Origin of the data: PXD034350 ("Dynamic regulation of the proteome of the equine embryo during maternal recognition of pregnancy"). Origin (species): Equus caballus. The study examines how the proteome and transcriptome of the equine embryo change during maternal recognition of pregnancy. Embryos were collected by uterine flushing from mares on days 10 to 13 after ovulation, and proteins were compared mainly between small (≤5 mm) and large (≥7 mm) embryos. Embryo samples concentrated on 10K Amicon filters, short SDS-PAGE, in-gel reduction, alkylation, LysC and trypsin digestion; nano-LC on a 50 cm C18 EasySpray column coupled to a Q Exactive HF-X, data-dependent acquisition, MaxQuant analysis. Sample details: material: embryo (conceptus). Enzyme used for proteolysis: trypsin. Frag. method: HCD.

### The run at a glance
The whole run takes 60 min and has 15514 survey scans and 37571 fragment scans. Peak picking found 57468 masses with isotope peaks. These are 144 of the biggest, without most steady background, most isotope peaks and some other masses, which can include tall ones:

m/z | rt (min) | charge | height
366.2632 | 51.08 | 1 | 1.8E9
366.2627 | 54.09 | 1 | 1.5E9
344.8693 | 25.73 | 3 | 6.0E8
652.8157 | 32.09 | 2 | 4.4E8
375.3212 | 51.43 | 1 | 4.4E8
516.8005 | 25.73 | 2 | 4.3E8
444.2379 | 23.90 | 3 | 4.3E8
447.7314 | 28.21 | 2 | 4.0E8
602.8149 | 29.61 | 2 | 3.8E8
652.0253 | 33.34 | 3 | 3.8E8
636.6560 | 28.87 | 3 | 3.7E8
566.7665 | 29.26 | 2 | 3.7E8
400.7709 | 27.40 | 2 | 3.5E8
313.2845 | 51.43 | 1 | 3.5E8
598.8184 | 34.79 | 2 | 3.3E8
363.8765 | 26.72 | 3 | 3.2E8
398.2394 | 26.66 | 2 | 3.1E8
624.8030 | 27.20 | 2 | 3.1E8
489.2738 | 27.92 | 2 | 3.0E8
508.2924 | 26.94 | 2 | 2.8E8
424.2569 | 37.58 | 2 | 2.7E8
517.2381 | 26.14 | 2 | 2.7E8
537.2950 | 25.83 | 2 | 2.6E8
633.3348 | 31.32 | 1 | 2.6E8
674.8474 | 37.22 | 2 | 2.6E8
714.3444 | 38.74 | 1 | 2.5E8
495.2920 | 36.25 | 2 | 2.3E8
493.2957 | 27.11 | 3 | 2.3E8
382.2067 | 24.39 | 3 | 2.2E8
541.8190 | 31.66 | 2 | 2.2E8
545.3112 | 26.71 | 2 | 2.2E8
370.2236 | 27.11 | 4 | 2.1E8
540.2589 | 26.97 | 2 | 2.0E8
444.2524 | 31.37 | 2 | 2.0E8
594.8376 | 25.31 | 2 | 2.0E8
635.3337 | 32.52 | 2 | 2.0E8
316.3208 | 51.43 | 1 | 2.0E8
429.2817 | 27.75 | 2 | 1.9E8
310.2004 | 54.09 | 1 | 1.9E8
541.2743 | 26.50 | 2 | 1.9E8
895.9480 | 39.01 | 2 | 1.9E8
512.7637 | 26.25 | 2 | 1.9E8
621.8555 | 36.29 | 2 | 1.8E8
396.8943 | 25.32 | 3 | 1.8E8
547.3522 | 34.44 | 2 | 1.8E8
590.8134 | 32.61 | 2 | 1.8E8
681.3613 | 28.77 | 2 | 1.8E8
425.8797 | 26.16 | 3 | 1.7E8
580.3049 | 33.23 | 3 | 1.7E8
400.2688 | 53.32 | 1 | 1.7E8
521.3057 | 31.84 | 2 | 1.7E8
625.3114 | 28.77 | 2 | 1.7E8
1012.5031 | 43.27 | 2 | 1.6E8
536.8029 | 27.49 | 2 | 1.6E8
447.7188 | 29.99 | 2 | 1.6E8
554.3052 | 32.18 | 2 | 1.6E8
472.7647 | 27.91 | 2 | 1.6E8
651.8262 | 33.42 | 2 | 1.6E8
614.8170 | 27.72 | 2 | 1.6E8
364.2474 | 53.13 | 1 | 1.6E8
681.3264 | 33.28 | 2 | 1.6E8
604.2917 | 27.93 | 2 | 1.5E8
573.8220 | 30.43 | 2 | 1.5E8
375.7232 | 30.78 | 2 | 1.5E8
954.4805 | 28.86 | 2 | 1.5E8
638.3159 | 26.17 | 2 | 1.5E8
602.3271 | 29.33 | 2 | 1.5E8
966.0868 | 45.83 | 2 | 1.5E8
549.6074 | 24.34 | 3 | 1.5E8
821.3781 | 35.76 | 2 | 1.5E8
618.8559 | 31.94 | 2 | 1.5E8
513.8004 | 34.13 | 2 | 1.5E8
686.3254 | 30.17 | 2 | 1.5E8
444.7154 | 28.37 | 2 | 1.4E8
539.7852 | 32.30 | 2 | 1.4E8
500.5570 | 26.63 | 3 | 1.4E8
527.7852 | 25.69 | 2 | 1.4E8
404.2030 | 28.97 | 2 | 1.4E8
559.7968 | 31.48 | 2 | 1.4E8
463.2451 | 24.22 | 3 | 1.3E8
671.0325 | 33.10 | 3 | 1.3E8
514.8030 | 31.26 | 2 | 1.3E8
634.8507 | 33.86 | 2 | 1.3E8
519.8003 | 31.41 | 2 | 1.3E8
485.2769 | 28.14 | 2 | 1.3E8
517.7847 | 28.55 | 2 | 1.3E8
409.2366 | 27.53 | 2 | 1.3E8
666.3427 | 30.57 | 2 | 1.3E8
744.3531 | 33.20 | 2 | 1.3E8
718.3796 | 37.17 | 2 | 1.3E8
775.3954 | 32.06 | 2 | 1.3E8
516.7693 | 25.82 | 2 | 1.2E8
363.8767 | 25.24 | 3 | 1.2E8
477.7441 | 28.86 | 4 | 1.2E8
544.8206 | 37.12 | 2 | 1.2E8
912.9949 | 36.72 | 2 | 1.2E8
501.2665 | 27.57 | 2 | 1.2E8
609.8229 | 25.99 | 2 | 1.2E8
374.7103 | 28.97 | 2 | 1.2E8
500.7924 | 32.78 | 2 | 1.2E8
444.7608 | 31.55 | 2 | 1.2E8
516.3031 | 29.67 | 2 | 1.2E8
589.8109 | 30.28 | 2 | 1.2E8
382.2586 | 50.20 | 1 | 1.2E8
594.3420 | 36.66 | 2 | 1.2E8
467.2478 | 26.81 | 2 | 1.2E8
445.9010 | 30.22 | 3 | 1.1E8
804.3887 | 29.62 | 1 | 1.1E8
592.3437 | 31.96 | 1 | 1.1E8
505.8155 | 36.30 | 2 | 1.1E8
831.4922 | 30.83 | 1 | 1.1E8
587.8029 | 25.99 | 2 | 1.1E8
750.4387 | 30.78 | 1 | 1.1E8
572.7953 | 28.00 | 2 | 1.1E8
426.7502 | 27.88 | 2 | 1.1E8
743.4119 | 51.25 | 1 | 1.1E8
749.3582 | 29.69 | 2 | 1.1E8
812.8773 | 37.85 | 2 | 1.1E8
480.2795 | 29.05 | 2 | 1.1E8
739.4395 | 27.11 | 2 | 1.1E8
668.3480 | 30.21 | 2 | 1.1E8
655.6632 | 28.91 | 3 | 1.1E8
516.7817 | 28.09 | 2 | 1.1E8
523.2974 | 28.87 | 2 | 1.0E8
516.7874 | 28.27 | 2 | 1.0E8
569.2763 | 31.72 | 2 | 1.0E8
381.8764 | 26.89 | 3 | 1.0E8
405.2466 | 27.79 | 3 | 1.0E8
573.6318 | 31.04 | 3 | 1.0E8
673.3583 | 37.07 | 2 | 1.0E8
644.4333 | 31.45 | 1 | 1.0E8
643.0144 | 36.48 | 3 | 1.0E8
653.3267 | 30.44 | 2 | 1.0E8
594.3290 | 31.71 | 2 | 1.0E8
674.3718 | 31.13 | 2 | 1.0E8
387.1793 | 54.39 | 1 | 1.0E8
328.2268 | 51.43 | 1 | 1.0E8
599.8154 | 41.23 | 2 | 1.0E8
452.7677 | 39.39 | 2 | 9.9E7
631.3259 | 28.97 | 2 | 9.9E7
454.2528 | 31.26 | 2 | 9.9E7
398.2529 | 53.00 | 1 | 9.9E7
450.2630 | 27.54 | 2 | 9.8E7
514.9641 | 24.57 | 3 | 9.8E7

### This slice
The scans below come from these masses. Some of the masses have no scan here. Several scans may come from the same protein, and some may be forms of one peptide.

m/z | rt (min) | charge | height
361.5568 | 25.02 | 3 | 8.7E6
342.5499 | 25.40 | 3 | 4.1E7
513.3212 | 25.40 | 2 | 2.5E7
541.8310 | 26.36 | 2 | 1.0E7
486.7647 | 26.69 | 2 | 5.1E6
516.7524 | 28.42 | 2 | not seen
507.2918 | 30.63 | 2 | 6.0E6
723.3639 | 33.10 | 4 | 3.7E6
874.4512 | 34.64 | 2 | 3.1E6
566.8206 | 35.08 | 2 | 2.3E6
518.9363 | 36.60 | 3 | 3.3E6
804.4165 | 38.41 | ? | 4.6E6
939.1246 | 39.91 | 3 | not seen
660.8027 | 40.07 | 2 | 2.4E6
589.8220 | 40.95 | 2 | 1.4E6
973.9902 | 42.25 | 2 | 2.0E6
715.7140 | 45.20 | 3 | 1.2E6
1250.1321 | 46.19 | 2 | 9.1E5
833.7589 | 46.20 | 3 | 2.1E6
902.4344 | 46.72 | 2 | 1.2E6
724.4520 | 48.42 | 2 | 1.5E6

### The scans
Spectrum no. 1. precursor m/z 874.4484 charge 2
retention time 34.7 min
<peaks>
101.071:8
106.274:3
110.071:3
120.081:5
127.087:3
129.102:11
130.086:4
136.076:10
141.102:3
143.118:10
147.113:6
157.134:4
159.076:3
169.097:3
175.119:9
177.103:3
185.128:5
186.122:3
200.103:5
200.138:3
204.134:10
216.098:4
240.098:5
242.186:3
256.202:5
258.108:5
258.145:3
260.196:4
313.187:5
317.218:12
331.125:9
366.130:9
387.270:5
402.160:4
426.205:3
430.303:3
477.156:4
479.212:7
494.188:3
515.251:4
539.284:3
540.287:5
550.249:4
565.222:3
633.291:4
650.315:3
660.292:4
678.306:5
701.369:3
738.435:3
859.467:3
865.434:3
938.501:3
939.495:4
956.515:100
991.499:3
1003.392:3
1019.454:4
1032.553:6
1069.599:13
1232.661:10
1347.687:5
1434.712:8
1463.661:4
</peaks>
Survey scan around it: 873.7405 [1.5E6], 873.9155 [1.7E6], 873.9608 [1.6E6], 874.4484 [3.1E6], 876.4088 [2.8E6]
Potential peptides: {"IAQSDYIPTQQDVLR via the M+1 peak": "90%"}
Marked peaks: {"175.119": "y1", "387.270": "y3", "859.467": "y7", "956.515": "y8", "1069.599": "y9", "1232.661": "y10", "1347.687": "y11", "1434.712": "y12", "185.128": "b2", "313.187": "b3", "515.251": "b5", "678.306": "b6", "938.501": "y8-H2O", "939.495": "y8-NH3", "660.292": "b6-H2O", "157.134": "a2", "650.315": "a6", "865.434": "precursor-NH3²⁺", "200.103": "internal AQ", "216.098": "internal QS", "331.125": "internal QSD", "366.130": "internal SDY", "402.160": "internal AQSD", "479.212": "internal SDYI", "494.188": "internal QSDY", "101.071": "imm Q", "136.076": "imm Y"}

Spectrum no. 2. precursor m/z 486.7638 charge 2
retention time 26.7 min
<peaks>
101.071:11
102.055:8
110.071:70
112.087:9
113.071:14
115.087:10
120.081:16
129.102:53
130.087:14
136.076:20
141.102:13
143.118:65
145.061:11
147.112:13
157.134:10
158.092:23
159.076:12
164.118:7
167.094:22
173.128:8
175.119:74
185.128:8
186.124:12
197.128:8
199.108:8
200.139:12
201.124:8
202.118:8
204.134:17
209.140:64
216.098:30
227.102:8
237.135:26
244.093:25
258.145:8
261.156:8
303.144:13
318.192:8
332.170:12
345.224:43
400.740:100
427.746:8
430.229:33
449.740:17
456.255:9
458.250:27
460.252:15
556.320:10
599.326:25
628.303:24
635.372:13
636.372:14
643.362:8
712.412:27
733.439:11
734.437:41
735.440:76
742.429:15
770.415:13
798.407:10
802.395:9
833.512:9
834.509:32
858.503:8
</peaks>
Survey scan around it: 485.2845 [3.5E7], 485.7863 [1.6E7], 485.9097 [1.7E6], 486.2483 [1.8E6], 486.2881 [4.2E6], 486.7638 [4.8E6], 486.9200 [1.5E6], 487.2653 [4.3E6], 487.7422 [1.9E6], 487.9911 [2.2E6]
Potential peptides: {"D[Carbamidomethyl]AIRDGLR": "65%", "[Carbamidomethyl]-DAIRDGLR": "25%"}
Marked peaks for the leading candidate: {"175.119": "y1", "345.224": "y3", "460.252": "y4", "400.740": "y7²⁺", "244.093": "b2", "628.303": "b5", "798.407": "b7", "158.092": "y1-NH3", "599.326": "y5-NH3", "712.412": "y6-NH3", "145.061": "a1", "216.098": "a2", "770.415": "a7", "456.255": "internal AIRD", "112.087": "imm R-NH3"}

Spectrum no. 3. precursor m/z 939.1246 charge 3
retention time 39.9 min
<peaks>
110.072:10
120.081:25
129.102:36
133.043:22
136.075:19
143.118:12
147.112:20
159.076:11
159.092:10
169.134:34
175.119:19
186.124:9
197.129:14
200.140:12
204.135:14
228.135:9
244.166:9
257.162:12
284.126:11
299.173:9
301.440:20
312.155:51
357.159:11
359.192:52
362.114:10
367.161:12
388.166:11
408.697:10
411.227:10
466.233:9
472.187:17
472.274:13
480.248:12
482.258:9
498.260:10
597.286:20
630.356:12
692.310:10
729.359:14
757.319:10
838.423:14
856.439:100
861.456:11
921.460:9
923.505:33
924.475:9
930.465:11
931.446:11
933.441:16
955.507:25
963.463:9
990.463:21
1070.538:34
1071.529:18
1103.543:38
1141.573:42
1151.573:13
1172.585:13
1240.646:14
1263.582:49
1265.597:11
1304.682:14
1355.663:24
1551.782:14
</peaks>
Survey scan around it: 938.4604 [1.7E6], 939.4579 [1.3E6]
Potential peptides: {"GPDGDLHANLLC[Carbamidomethyl]PVDVADVPEGTLPDK via the M+1 peak": "99%"}
Marked peaks: {"147.112": "y1", "359.192": "y3", "472.274": "y4", "630.356": "y6", "856.439": "y8", "955.507": "y9", "1070.538": "y10", "1141.573": "y11", "1240.646": "y12", "1355.663": "y13", "1551.782": "y15", "692.310": "b7", "990.463": "b10", "1103.543": "b11", "1263.582": "b12", "129.102": "y1-H2O", "838.423": "y8-H2O", "159.076": "internal GT", "169.134": "internal PV-CO", "197.129": "internal PV", "200.140": "internal NL-CO", "228.135": "internal NL", "284.126": "internal PEG", "299.173": "internal ANL", "312.155": "internal PVD", "357.159": "internal C[Carbamidomethyl]PV", "411.227": "internal PVDV", "472.187": "internal C[Carbamidomethyl]PVD", "482.258": "internal PVDVA", "597.286": "internal PVDVAD", "110.072": "imm H", "133.043": "imm C(cam)"}

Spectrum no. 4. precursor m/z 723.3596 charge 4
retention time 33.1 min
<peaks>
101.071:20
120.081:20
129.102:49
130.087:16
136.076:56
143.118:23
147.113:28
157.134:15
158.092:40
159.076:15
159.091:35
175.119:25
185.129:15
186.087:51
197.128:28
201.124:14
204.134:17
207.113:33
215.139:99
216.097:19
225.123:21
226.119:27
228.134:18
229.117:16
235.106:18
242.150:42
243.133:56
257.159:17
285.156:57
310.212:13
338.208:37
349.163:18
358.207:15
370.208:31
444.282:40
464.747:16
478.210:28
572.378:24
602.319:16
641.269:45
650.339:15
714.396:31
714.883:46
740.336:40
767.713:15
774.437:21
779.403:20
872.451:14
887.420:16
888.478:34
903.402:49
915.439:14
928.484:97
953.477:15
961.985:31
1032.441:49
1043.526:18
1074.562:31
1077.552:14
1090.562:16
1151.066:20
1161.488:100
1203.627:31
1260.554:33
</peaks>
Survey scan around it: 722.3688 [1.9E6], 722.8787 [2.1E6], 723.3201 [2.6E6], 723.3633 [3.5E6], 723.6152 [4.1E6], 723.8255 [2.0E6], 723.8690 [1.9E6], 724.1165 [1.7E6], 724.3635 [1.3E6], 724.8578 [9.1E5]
Potential peptides: {"ELIAYSQYPRPADSPQWNSDKPSLK": "90%"}
Marked peaks: {"147.113": "y1", "444.282": "y4", "572.378": "y5", "774.437": "y7", "888.478": "y8", "1074.562": "y9", "650.339": "y11²⁺", "961.985": "y17²⁺", "1043.526": "y18²⁺", "1151.066": "y20²⁺", "767.713": "y20³⁺", "243.133": "b2", "915.439": "b24³⁺", "129.102": "y1-H2O", "130.087": "y1-NH3", "953.477": "y17-NH3²⁺", "225.123": "b2-H2O", "338.208": "b3-H2O", "1203.627": "b10-H2O", "602.319": "b10-H2O²⁺", "215.139": "a2", "101.071": "imm Q", "136.076": "imm Y", "159.091": "imm W"}

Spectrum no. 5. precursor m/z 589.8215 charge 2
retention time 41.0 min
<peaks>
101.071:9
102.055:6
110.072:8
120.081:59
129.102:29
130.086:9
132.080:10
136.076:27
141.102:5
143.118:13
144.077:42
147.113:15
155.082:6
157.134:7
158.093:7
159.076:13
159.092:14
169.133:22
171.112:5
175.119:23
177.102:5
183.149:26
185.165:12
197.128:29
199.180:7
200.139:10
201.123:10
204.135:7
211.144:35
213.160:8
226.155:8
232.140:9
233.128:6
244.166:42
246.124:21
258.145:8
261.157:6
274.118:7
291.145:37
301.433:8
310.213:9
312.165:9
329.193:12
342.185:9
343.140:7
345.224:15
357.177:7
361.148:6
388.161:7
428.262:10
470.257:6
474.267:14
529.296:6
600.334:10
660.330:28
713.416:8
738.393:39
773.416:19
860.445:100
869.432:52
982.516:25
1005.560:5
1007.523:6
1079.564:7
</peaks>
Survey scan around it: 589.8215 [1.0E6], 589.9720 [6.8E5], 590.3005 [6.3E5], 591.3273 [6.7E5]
Potential peptides: {"VPLMFYVPGR": "99%"}
Marked peaks: {"175.119": "y1", "232.140": "y2", "329.193": "y3", "428.262": "y4", "738.393": "y6", "869.432": "y7", "982.516": "y8", "1079.564": "y9", "197.128": "b2", "310.213": "b3", "158.093": "y1-NH3", "312.165": "y3-NH3", "169.133": "a2", "342.185": "internal PLM", "120.081": "imm F", "136.076": "imm Y"}

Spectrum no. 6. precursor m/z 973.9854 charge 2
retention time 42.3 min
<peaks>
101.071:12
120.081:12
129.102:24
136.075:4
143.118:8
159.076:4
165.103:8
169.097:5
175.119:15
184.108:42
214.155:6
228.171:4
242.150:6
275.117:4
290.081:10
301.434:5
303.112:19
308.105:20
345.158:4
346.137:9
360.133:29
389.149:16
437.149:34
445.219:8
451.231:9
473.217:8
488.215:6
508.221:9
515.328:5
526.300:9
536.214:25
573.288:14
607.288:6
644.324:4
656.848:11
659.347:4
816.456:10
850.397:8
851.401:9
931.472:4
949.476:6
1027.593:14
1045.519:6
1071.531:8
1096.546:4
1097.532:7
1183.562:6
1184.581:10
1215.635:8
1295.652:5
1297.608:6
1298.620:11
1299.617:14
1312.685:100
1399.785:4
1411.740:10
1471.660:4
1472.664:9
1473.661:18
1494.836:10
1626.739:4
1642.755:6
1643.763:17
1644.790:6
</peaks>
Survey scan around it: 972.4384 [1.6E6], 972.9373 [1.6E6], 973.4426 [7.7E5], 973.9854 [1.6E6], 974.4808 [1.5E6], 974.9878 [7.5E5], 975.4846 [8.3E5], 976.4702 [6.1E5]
Potential peptides: {"FC[Carbamidomethyl]EVVPGLNDTAENLLR": "99%"}
Marked peaks: {"175.119": "y1", "515.328": "y4", "816.456": "y7", "931.472": "y8", "1045.519": "y9", "1215.635": "y11", "1312.685": "y12", "656.848": "y12²⁺", "1411.740": "y13", "308.105": "b2", "437.149": "b3", "536.214": "b4", "1295.652": "y12-NH3", "1642.755": "b15-NH3", "508.221": "a4", "389.149": "internal C[Carbamidomethyl]EV", "488.215": "internal C[Carbamidomethyl]EVV", "120.081": "imm F"}

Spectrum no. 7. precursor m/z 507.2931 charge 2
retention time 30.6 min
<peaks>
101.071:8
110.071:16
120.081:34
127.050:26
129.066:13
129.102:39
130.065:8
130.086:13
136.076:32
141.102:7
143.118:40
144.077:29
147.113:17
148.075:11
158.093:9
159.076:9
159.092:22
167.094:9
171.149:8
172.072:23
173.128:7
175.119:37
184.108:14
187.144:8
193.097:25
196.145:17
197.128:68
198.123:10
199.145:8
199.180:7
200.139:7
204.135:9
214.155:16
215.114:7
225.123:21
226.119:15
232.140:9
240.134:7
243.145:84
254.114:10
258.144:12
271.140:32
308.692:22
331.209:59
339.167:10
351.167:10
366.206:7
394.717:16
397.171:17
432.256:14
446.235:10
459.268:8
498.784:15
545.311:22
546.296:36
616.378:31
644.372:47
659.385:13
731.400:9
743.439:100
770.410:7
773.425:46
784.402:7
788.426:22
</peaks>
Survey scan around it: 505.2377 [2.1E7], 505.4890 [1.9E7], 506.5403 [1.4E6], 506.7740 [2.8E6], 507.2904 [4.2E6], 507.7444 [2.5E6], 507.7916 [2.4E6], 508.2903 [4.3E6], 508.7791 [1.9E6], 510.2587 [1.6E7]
Potential peptides: {"[Carbamidomethyl]-NVVVVDGVR": "85%", "none of these": "15%"}
Marked peaks: {"175.119": "y1", "331.209": "y3", "446.235": "y4", "644.372": "y6", "743.439": "y7", "172.072": "b1", "271.140": "b2", "158.093": "y1-NH3", "254.114": "b2-NH3", "144.077": "a1", "243.145": "a2"}

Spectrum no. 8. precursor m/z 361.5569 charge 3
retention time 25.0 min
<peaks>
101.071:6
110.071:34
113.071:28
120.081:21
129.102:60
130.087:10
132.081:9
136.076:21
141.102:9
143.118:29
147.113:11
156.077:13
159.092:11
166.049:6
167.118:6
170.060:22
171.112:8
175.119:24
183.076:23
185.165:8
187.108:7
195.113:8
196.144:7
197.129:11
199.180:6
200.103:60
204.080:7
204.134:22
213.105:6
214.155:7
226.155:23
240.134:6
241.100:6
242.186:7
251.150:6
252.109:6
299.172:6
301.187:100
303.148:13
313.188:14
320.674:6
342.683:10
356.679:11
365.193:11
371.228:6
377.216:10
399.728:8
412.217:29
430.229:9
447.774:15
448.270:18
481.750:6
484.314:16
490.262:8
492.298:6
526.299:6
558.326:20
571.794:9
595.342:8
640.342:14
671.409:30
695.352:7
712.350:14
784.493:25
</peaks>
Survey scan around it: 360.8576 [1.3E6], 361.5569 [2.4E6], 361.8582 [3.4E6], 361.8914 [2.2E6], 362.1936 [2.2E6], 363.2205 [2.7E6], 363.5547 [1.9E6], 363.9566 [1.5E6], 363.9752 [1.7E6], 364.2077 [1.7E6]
Potential peptides: {"VAQILKE[Carbamidomethyl]PK": "50%", "VAQILKEPK[Carbamidomethyl]": "10%", "none of these": "40%"}
Marked peaks for the leading candidate: {"147.113": "y1", "430.229": "y3", "558.326": "y4", "671.409": "y5", "784.493": "y6", "492.298": "y8²⁺", "171.112": "b2", "299.172": "b3", "129.102": "y1-H2O", "130.087": "y1-NH3", "226.155": "y2-H2O", "412.217": "y3-H2O", "447.774": "y7-H2O²⁺", "448.270": "y7-NH3²⁺", "143.118": "a2", "313.188": "internal AQI", "101.071": "imm Q"}

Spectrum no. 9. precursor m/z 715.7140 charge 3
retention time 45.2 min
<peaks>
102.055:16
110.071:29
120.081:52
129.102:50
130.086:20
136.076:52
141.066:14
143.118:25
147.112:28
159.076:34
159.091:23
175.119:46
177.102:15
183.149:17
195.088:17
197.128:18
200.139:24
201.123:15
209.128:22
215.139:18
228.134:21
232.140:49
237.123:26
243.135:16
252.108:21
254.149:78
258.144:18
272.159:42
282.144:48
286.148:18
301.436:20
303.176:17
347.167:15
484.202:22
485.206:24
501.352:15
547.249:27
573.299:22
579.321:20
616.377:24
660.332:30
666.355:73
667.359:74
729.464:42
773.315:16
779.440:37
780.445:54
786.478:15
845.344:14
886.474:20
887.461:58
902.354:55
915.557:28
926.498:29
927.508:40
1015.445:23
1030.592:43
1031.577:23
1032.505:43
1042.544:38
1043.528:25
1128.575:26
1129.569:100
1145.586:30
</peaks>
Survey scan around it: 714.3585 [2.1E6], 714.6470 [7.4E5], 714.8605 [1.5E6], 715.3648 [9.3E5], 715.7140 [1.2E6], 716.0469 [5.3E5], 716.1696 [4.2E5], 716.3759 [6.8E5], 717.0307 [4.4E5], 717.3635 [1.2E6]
Potential peptides: {"ERFSPLTSNLINLLAEN[Deamidated]GR": "99%"}
Marked peaks: {"175.119": "y1", "232.140": "y2", "347.167": "y3", "547.249": "y5", "660.332": "y6", "887.461": "y8", "286.148": "b2", "1032.505": "b9", "1145.586": "b10", "573.299": "b10²⁺", "1128.575": "b10-NH3", "102.055": "a1", "120.081": "imm F"}

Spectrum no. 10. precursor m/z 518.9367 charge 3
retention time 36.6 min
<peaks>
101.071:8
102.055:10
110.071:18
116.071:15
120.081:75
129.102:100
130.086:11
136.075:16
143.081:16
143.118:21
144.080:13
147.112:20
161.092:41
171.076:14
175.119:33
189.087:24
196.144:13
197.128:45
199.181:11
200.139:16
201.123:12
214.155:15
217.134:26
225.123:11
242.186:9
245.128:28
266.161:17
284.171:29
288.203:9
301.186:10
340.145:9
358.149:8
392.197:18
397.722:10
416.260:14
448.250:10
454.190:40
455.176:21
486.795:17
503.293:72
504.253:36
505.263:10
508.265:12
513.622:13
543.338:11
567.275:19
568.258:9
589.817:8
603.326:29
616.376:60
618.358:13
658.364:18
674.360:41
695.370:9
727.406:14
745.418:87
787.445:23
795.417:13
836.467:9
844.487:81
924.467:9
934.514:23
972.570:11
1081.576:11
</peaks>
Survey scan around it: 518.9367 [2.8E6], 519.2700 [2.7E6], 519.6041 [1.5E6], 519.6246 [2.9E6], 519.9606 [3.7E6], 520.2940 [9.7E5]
Potential peptides: {"TSTSPFFLAVGYHK": "99%"}
Marked peaks: {"147.112": "y1", "284.171": "y2", "504.253": "y4", "603.326": "y5", "674.360": "y6", "787.445": "y7", "934.514": "y8", "1081.576": "y9", "589.817": "y10²⁺", "189.087": "b2", "129.102": "y1-H2O", "130.086": "y1-NH3", "266.161": "y2-H2O", "171.076": "b2-H2O", "161.092": "a2", "358.149": "internal GYH", "392.197": "internal PFF", "110.071": "imm H", "120.081": "imm F", "136.075": "imm Y"}

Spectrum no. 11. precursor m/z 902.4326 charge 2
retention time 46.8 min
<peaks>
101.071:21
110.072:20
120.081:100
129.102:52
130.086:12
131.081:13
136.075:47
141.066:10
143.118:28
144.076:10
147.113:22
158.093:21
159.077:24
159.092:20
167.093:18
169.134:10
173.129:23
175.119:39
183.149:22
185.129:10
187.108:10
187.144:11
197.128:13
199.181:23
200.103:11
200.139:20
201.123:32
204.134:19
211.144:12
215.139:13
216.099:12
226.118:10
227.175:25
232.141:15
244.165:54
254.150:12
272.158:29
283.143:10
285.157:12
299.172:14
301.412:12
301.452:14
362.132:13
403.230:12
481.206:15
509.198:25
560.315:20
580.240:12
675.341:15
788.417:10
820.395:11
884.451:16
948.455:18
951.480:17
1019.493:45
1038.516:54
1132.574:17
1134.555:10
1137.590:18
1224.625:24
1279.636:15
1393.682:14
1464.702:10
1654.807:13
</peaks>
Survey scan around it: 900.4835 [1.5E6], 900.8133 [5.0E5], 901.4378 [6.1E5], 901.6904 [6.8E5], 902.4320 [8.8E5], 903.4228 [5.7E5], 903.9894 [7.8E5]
Potential peptides: {"[Gln->pyro-Glu]-QSYFASVSYLDTQVGR": "99%"}
Marked peaks: {"175.119": "y1", "232.141": "y2", "560.315": "y5", "675.341": "y6", "788.417": "y7", "951.480": "y8", "1038.516": "y9", "1137.590": "y10", "1224.625": "y11", "362.132": "b3", "509.198": "b4", "580.240": "b5", "158.093": "y1-NH3", "481.206": "a4", "285.157": "internal QVG", "101.071": "imm Q", "120.081": "imm F", "136.075": "imm Y"}

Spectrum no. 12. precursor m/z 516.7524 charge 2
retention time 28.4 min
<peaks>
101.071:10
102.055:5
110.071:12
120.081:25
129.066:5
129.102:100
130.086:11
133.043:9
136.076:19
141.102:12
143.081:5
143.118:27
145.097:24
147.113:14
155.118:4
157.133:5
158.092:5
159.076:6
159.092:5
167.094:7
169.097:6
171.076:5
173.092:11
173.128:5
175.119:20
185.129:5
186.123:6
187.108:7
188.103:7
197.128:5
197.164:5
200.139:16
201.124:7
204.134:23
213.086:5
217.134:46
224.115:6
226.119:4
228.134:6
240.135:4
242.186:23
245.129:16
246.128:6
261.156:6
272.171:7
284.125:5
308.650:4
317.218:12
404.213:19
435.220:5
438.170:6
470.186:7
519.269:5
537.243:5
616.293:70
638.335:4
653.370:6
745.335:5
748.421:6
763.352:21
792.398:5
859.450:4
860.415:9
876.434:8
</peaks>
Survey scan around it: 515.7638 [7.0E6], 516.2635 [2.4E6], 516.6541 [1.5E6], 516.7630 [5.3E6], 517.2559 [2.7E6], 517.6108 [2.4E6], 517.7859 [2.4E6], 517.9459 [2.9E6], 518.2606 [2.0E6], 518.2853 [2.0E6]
Potential peptides: {"TAPFPDAGEK": "95%"}
Marked peaks: {"147.113": "y1", "404.213": "y4", "616.293": "y6", "308.650": "y6²⁺", "860.415": "y8", "173.092": "b2", "129.102": "y1-H2O", "130.086": "y1-NH3", "145.097": "a2", "284.125": "internal PDA", "470.186": "internal PDAGE", "102.055": "imm E", "120.081": "imm F"}

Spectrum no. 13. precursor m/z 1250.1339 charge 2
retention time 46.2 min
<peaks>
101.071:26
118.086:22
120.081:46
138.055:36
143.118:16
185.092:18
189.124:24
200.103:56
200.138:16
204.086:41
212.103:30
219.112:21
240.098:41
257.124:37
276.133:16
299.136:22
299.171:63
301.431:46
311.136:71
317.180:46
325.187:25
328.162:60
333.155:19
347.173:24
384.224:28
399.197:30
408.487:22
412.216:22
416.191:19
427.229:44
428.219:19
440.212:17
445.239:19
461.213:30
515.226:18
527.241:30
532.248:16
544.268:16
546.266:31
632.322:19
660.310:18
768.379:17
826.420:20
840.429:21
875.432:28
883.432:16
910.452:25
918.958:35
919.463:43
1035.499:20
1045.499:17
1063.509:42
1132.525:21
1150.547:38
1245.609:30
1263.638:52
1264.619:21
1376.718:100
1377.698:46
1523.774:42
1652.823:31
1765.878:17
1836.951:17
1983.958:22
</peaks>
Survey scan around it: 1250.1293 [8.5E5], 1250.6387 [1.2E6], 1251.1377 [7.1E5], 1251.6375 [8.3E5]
Potential peptides: {"SPNIDQLASHSLLFQNAFAQQAV": "99%"}
Marked peaks: {"118.086": "y1", "189.124": "y2", "317.180": "y3", "445.239": "y4", "185.092": "b2", "299.136": "b3", "412.216": "b4", "527.241": "b5", "768.379": "b7", "1063.509": "b10", "1150.547": "b11", "1263.638": "b12", "632.322": "b12²⁺", "1376.718": "b13", "1523.774": "b14", "826.420": "b15²⁺", "1765.878": "b16", "883.432": "b16²⁺", "1836.951": "b17", "918.958": "b17²⁺", "1983.958": "b18", "299.171": "y3-H2O", "427.229": "y4-H2O", "428.219": "y4-NH3", "1045.499": "b10-H2O", "1132.525": "b11-H2O", "1245.609": "b12-H2O", "910.452": "b17-NH3²⁺", "384.224": "a4", "200.103": "internal AQ", "212.103": "internal PN", "219.112": "internal AF", "257.124": "internal QQ", "276.133": "internal FQ", "325.187": "internal PNI", "328.162": "internal AQQ", "333.155": "internal NAF", "347.173": "internal FAQ", "399.197": "internal AQQA", "440.212": "internal PNID", "461.213": "internal FQNA", "101.071": "imm Q", "120.081": "imm F", "919.463": "b17²⁺+i"}

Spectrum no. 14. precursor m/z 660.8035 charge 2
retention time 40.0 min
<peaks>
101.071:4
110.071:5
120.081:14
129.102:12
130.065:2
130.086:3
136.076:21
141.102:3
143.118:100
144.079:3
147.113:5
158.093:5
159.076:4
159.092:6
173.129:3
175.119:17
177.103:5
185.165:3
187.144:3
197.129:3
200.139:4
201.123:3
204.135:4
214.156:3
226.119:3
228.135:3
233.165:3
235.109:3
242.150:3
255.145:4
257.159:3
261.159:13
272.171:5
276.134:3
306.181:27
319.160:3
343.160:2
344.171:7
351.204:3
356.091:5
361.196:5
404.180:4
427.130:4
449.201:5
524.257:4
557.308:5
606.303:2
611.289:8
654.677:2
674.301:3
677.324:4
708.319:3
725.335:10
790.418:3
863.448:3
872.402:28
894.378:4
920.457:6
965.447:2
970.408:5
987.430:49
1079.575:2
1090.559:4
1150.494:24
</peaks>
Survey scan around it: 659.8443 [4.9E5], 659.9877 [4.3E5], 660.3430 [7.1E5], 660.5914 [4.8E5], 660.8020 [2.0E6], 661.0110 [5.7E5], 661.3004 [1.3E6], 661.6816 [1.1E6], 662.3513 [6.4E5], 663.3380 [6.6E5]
Potential peptides: {"[Carbamidomethyl]-LYDFNSYWR": "85%", "none of these": "15%"}
Marked peaks: {"175.119": "y1", "361.196": "y2", "524.257": "y3", "611.289": "y4", "725.335": "y5", "872.402": "y6", "987.430": "y7", "1150.494": "y8", "449.201": "b3", "158.093": "y1-NH3", "344.171": "y2-NH3", "708.319": "y5-NH3", "970.408": "y7-NH3", "143.118": "a1", "306.181": "a2", "120.081": "imm F", "136.076": "imm Y", "159.092": "imm W"}

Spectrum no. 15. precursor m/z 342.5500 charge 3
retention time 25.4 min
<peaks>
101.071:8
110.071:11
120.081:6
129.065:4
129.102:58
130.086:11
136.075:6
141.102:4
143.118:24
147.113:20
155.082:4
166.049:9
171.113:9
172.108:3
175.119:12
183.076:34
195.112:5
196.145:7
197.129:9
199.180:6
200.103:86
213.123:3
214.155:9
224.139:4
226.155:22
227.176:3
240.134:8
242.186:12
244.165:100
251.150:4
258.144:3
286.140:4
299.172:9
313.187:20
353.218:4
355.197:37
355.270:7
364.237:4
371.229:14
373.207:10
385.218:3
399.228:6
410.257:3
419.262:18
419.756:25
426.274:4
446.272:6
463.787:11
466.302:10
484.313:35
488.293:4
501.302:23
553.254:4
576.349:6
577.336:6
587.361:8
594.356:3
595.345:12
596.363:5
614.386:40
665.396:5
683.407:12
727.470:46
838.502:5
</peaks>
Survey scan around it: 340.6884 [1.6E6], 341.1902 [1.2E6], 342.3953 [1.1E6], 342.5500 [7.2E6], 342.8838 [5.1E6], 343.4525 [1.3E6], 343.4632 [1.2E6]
Potential peptides: {"VAQILKEPK": "99%"}
Marked peaks: {"147.113": "y1", "244.165": "y2", "373.207": "y3", "501.302": "y4", "614.386": "y5", "727.470": "y6", "364.237": "y6²⁺", "463.787": "y8²⁺", "171.113": "b2", "299.172": "b3", "129.102": "y1-H2O", "130.086": "y1-NH3", "226.155": "y2-H2O", "355.197": "y3-H2O", "838.502": "y7-NH3", "419.262": "y7-H2O²⁺", "419.756": "y7-NH3²⁺", "143.118": "a2", "172.108": "internal AQ-CO", "199.180": "internal IL-CO", "200.103": "internal AQ", "227.176": "internal IL", "240.134": "internal KE-H2O", "242.186": "internal LK", "258.144": "internal KE", "313.187": "internal AQI", "353.218": "internal LKE-H2O", "355.270": "internal ILK", "371.229": "internal LKE", "426.274": "internal AQIL", "484.313": "internal ILKE", "101.071": "imm Q"}

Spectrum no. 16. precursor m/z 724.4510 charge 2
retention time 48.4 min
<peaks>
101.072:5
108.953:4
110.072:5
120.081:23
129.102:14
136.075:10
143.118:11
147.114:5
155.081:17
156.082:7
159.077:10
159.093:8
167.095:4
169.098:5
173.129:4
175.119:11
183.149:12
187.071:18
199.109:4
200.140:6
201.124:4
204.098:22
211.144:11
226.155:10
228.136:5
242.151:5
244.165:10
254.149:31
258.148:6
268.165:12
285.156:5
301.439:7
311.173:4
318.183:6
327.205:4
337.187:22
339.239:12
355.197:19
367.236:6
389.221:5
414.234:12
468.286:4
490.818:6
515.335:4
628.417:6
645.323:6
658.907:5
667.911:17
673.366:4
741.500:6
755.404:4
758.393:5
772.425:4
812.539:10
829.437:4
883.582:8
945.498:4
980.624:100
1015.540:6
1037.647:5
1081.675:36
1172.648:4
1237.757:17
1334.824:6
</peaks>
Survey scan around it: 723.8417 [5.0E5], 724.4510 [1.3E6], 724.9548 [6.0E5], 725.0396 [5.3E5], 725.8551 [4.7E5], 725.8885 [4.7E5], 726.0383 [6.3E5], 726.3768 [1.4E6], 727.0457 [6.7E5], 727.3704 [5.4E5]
Potential peptides: {"IPGVTPAALINLLR": "99%"}
Marked peaks: {"175.119": "y1", "515.335": "y4", "628.417": "y5", "741.500": "y6", "812.539": "y7", "883.582": "y8", "980.624": "y9", "490.818": "y9²⁺", "1081.675": "y10", "1237.757": "y12", "1334.824": "y13", "667.911": "y13²⁺", "211.144": "b2", "268.165": "b3", "367.236": "b4", "468.286": "b5", "658.907": "y13-H2O²⁺", "183.149": "a2", "339.239": "a4", "155.081": "internal PG", "169.098": "internal PA", "173.129": "internal VT-CO", "199.109": "internal TP", "200.140": "internal IN-CO", "201.124": "internal VT", "228.136": "internal IN", "254.149": "internal PGV", "258.148": "internal GVT", "355.197": "internal PGVT"}

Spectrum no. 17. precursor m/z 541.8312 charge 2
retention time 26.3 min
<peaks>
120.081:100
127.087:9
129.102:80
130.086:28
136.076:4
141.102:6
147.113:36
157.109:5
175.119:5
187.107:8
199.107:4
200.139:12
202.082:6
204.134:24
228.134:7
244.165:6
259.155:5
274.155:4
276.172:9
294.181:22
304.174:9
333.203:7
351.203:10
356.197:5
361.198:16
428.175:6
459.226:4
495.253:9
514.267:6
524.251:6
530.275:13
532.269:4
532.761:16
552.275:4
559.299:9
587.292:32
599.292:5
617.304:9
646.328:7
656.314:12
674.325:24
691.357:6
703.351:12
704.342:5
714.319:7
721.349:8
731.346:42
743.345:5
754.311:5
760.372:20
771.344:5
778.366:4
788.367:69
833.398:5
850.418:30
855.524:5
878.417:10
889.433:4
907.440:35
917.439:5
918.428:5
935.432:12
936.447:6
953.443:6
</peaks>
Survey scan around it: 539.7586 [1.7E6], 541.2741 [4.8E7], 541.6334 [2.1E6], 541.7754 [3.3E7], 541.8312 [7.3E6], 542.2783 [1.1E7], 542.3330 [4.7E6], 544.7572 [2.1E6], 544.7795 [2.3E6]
Potential peptides: {"[Carbamidomethyl]-VAQILKEPK": "30%", "none of these": "70%"}
Marked peaks: {"147.113": "y1", "244.165": "y2", "855.524": "y7", "228.134": "b2", "130.086": "y1-NH3", "129.102": "a1", "200.139": "a2"}

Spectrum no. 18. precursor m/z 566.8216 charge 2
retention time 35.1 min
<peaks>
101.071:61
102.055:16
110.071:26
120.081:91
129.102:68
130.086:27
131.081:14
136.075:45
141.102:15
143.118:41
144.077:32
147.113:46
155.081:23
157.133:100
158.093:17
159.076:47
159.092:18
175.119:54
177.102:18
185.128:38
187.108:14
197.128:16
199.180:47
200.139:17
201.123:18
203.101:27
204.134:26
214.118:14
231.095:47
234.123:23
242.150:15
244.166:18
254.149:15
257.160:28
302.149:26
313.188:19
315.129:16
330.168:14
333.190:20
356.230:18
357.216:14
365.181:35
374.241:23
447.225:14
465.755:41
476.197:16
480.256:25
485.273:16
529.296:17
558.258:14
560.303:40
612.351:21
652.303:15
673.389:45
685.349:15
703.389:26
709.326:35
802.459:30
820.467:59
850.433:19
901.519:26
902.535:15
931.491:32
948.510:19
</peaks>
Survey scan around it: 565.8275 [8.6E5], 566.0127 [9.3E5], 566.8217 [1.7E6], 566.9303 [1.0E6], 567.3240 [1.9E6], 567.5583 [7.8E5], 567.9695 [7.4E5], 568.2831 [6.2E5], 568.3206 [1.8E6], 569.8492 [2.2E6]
Potential peptides: {"ALQFLE[Carbamidomethyl]QVK": "90%"}
Marked peaks: {"147.113": "y1", "374.241": "y3", "560.303": "y4", "673.389": "y5", "820.467": "y6", "948.510": "y7", "185.128": "b2", "313.188": "b3", "129.102": "y1-H2O", "130.086": "y1-NH3", "356.230": "y3-H2O", "357.216": "y3-NH3", "802.459": "y6-H2O", "931.491": "y7-NH3", "465.755": "y7-H2O²⁺", "157.133": "a2", "447.225": "internal FLE[Carbamidomethyl]", "101.071": "imm Q", "120.081": "imm F"}

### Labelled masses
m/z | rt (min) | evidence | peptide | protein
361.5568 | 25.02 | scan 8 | VAQILKE[Carbamidomethyl]PK (uncertain) | ATP5PO, if the peptide is right
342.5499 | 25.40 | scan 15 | VAQILKEPK | ATP5PO
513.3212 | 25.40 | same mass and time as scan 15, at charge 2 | VAQILKEPK | ATP5PO
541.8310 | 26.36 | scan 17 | [Carbamidomethyl]-VAQILKEPK (only a guess) | ATP5PO, if the peptide is right
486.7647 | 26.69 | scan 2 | D[Carbamidomethyl]AIRDGLR (site uncertain) | CCT6A
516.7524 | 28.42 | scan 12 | TAPFPDAGEK | IDS
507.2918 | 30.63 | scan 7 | [Carbamidomethyl]-NVVVVDGVR | HADHB
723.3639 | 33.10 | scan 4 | ELIAYSQYPRPADSPQWNSDKPSLK | IDS
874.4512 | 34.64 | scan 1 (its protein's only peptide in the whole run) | IAQSDYIPTQQDVLR via the M+1 peak | GNAI2 (rests on one peptide)
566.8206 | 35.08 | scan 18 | ALQFLE[Carbamidomethyl]QVK | CCT6A
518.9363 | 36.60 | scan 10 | TSTSPFFLAVGYHK | IDS
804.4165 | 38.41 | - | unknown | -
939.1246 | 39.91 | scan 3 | GPDGDLHANLLC[Carbamidomethyl]PVDVADVPEGTLPDK via the M+1 peak | IDS
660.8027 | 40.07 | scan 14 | [Carbamidomethyl]-LYDFNSYWR | IDS
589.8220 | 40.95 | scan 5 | VPLMFYVPGR | IDS
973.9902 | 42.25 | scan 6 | FC[Carbamidomethyl]EVVPGLNDTAENLLR | ISYNA1
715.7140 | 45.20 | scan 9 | ERFSPLTSNLINLLAEN[Deamidated]GR | ATP5PO
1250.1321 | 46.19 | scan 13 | SPNIDQLASHSLLFQNAFAQQAV | IDS
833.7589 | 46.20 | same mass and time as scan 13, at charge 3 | SPNIDQLASHSLLFQNAFAQQAV | IDS
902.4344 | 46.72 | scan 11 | [Gln->pyro-Glu]-QSYFASVSYLDTQVGR | IDS
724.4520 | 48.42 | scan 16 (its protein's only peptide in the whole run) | IPGVTPAALINLLR | MTO1 (rests on one peptide)

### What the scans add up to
- Scans 2 and 18: 2 peptides of Chaperonin containing TCP1 subunit 6A (CCT6A, F7CG77). These scans cover residues 130-138 and 382-389 of its 524 residues.
- Scans 3, 4, 5, 10, 11, 12, 13 and 14: 8 peptides of Iduronate 2-sulfatase (IDS, A0A3Q2I943). These scans cover residues 59-81, 100-108, 171-197, 212-225, 296-311, 355-374 and 457-481 of its 548 residues.
- Scans 9 and 15: 2 peptides of ATP synthase peripheral stalk subunit OSCP, mitochondrial (ATP5PO, A0A9L0SXV8). These scans cover residues 79-87 and 113-131 of its 227 residues. Scans 8 and 17 may belong here too.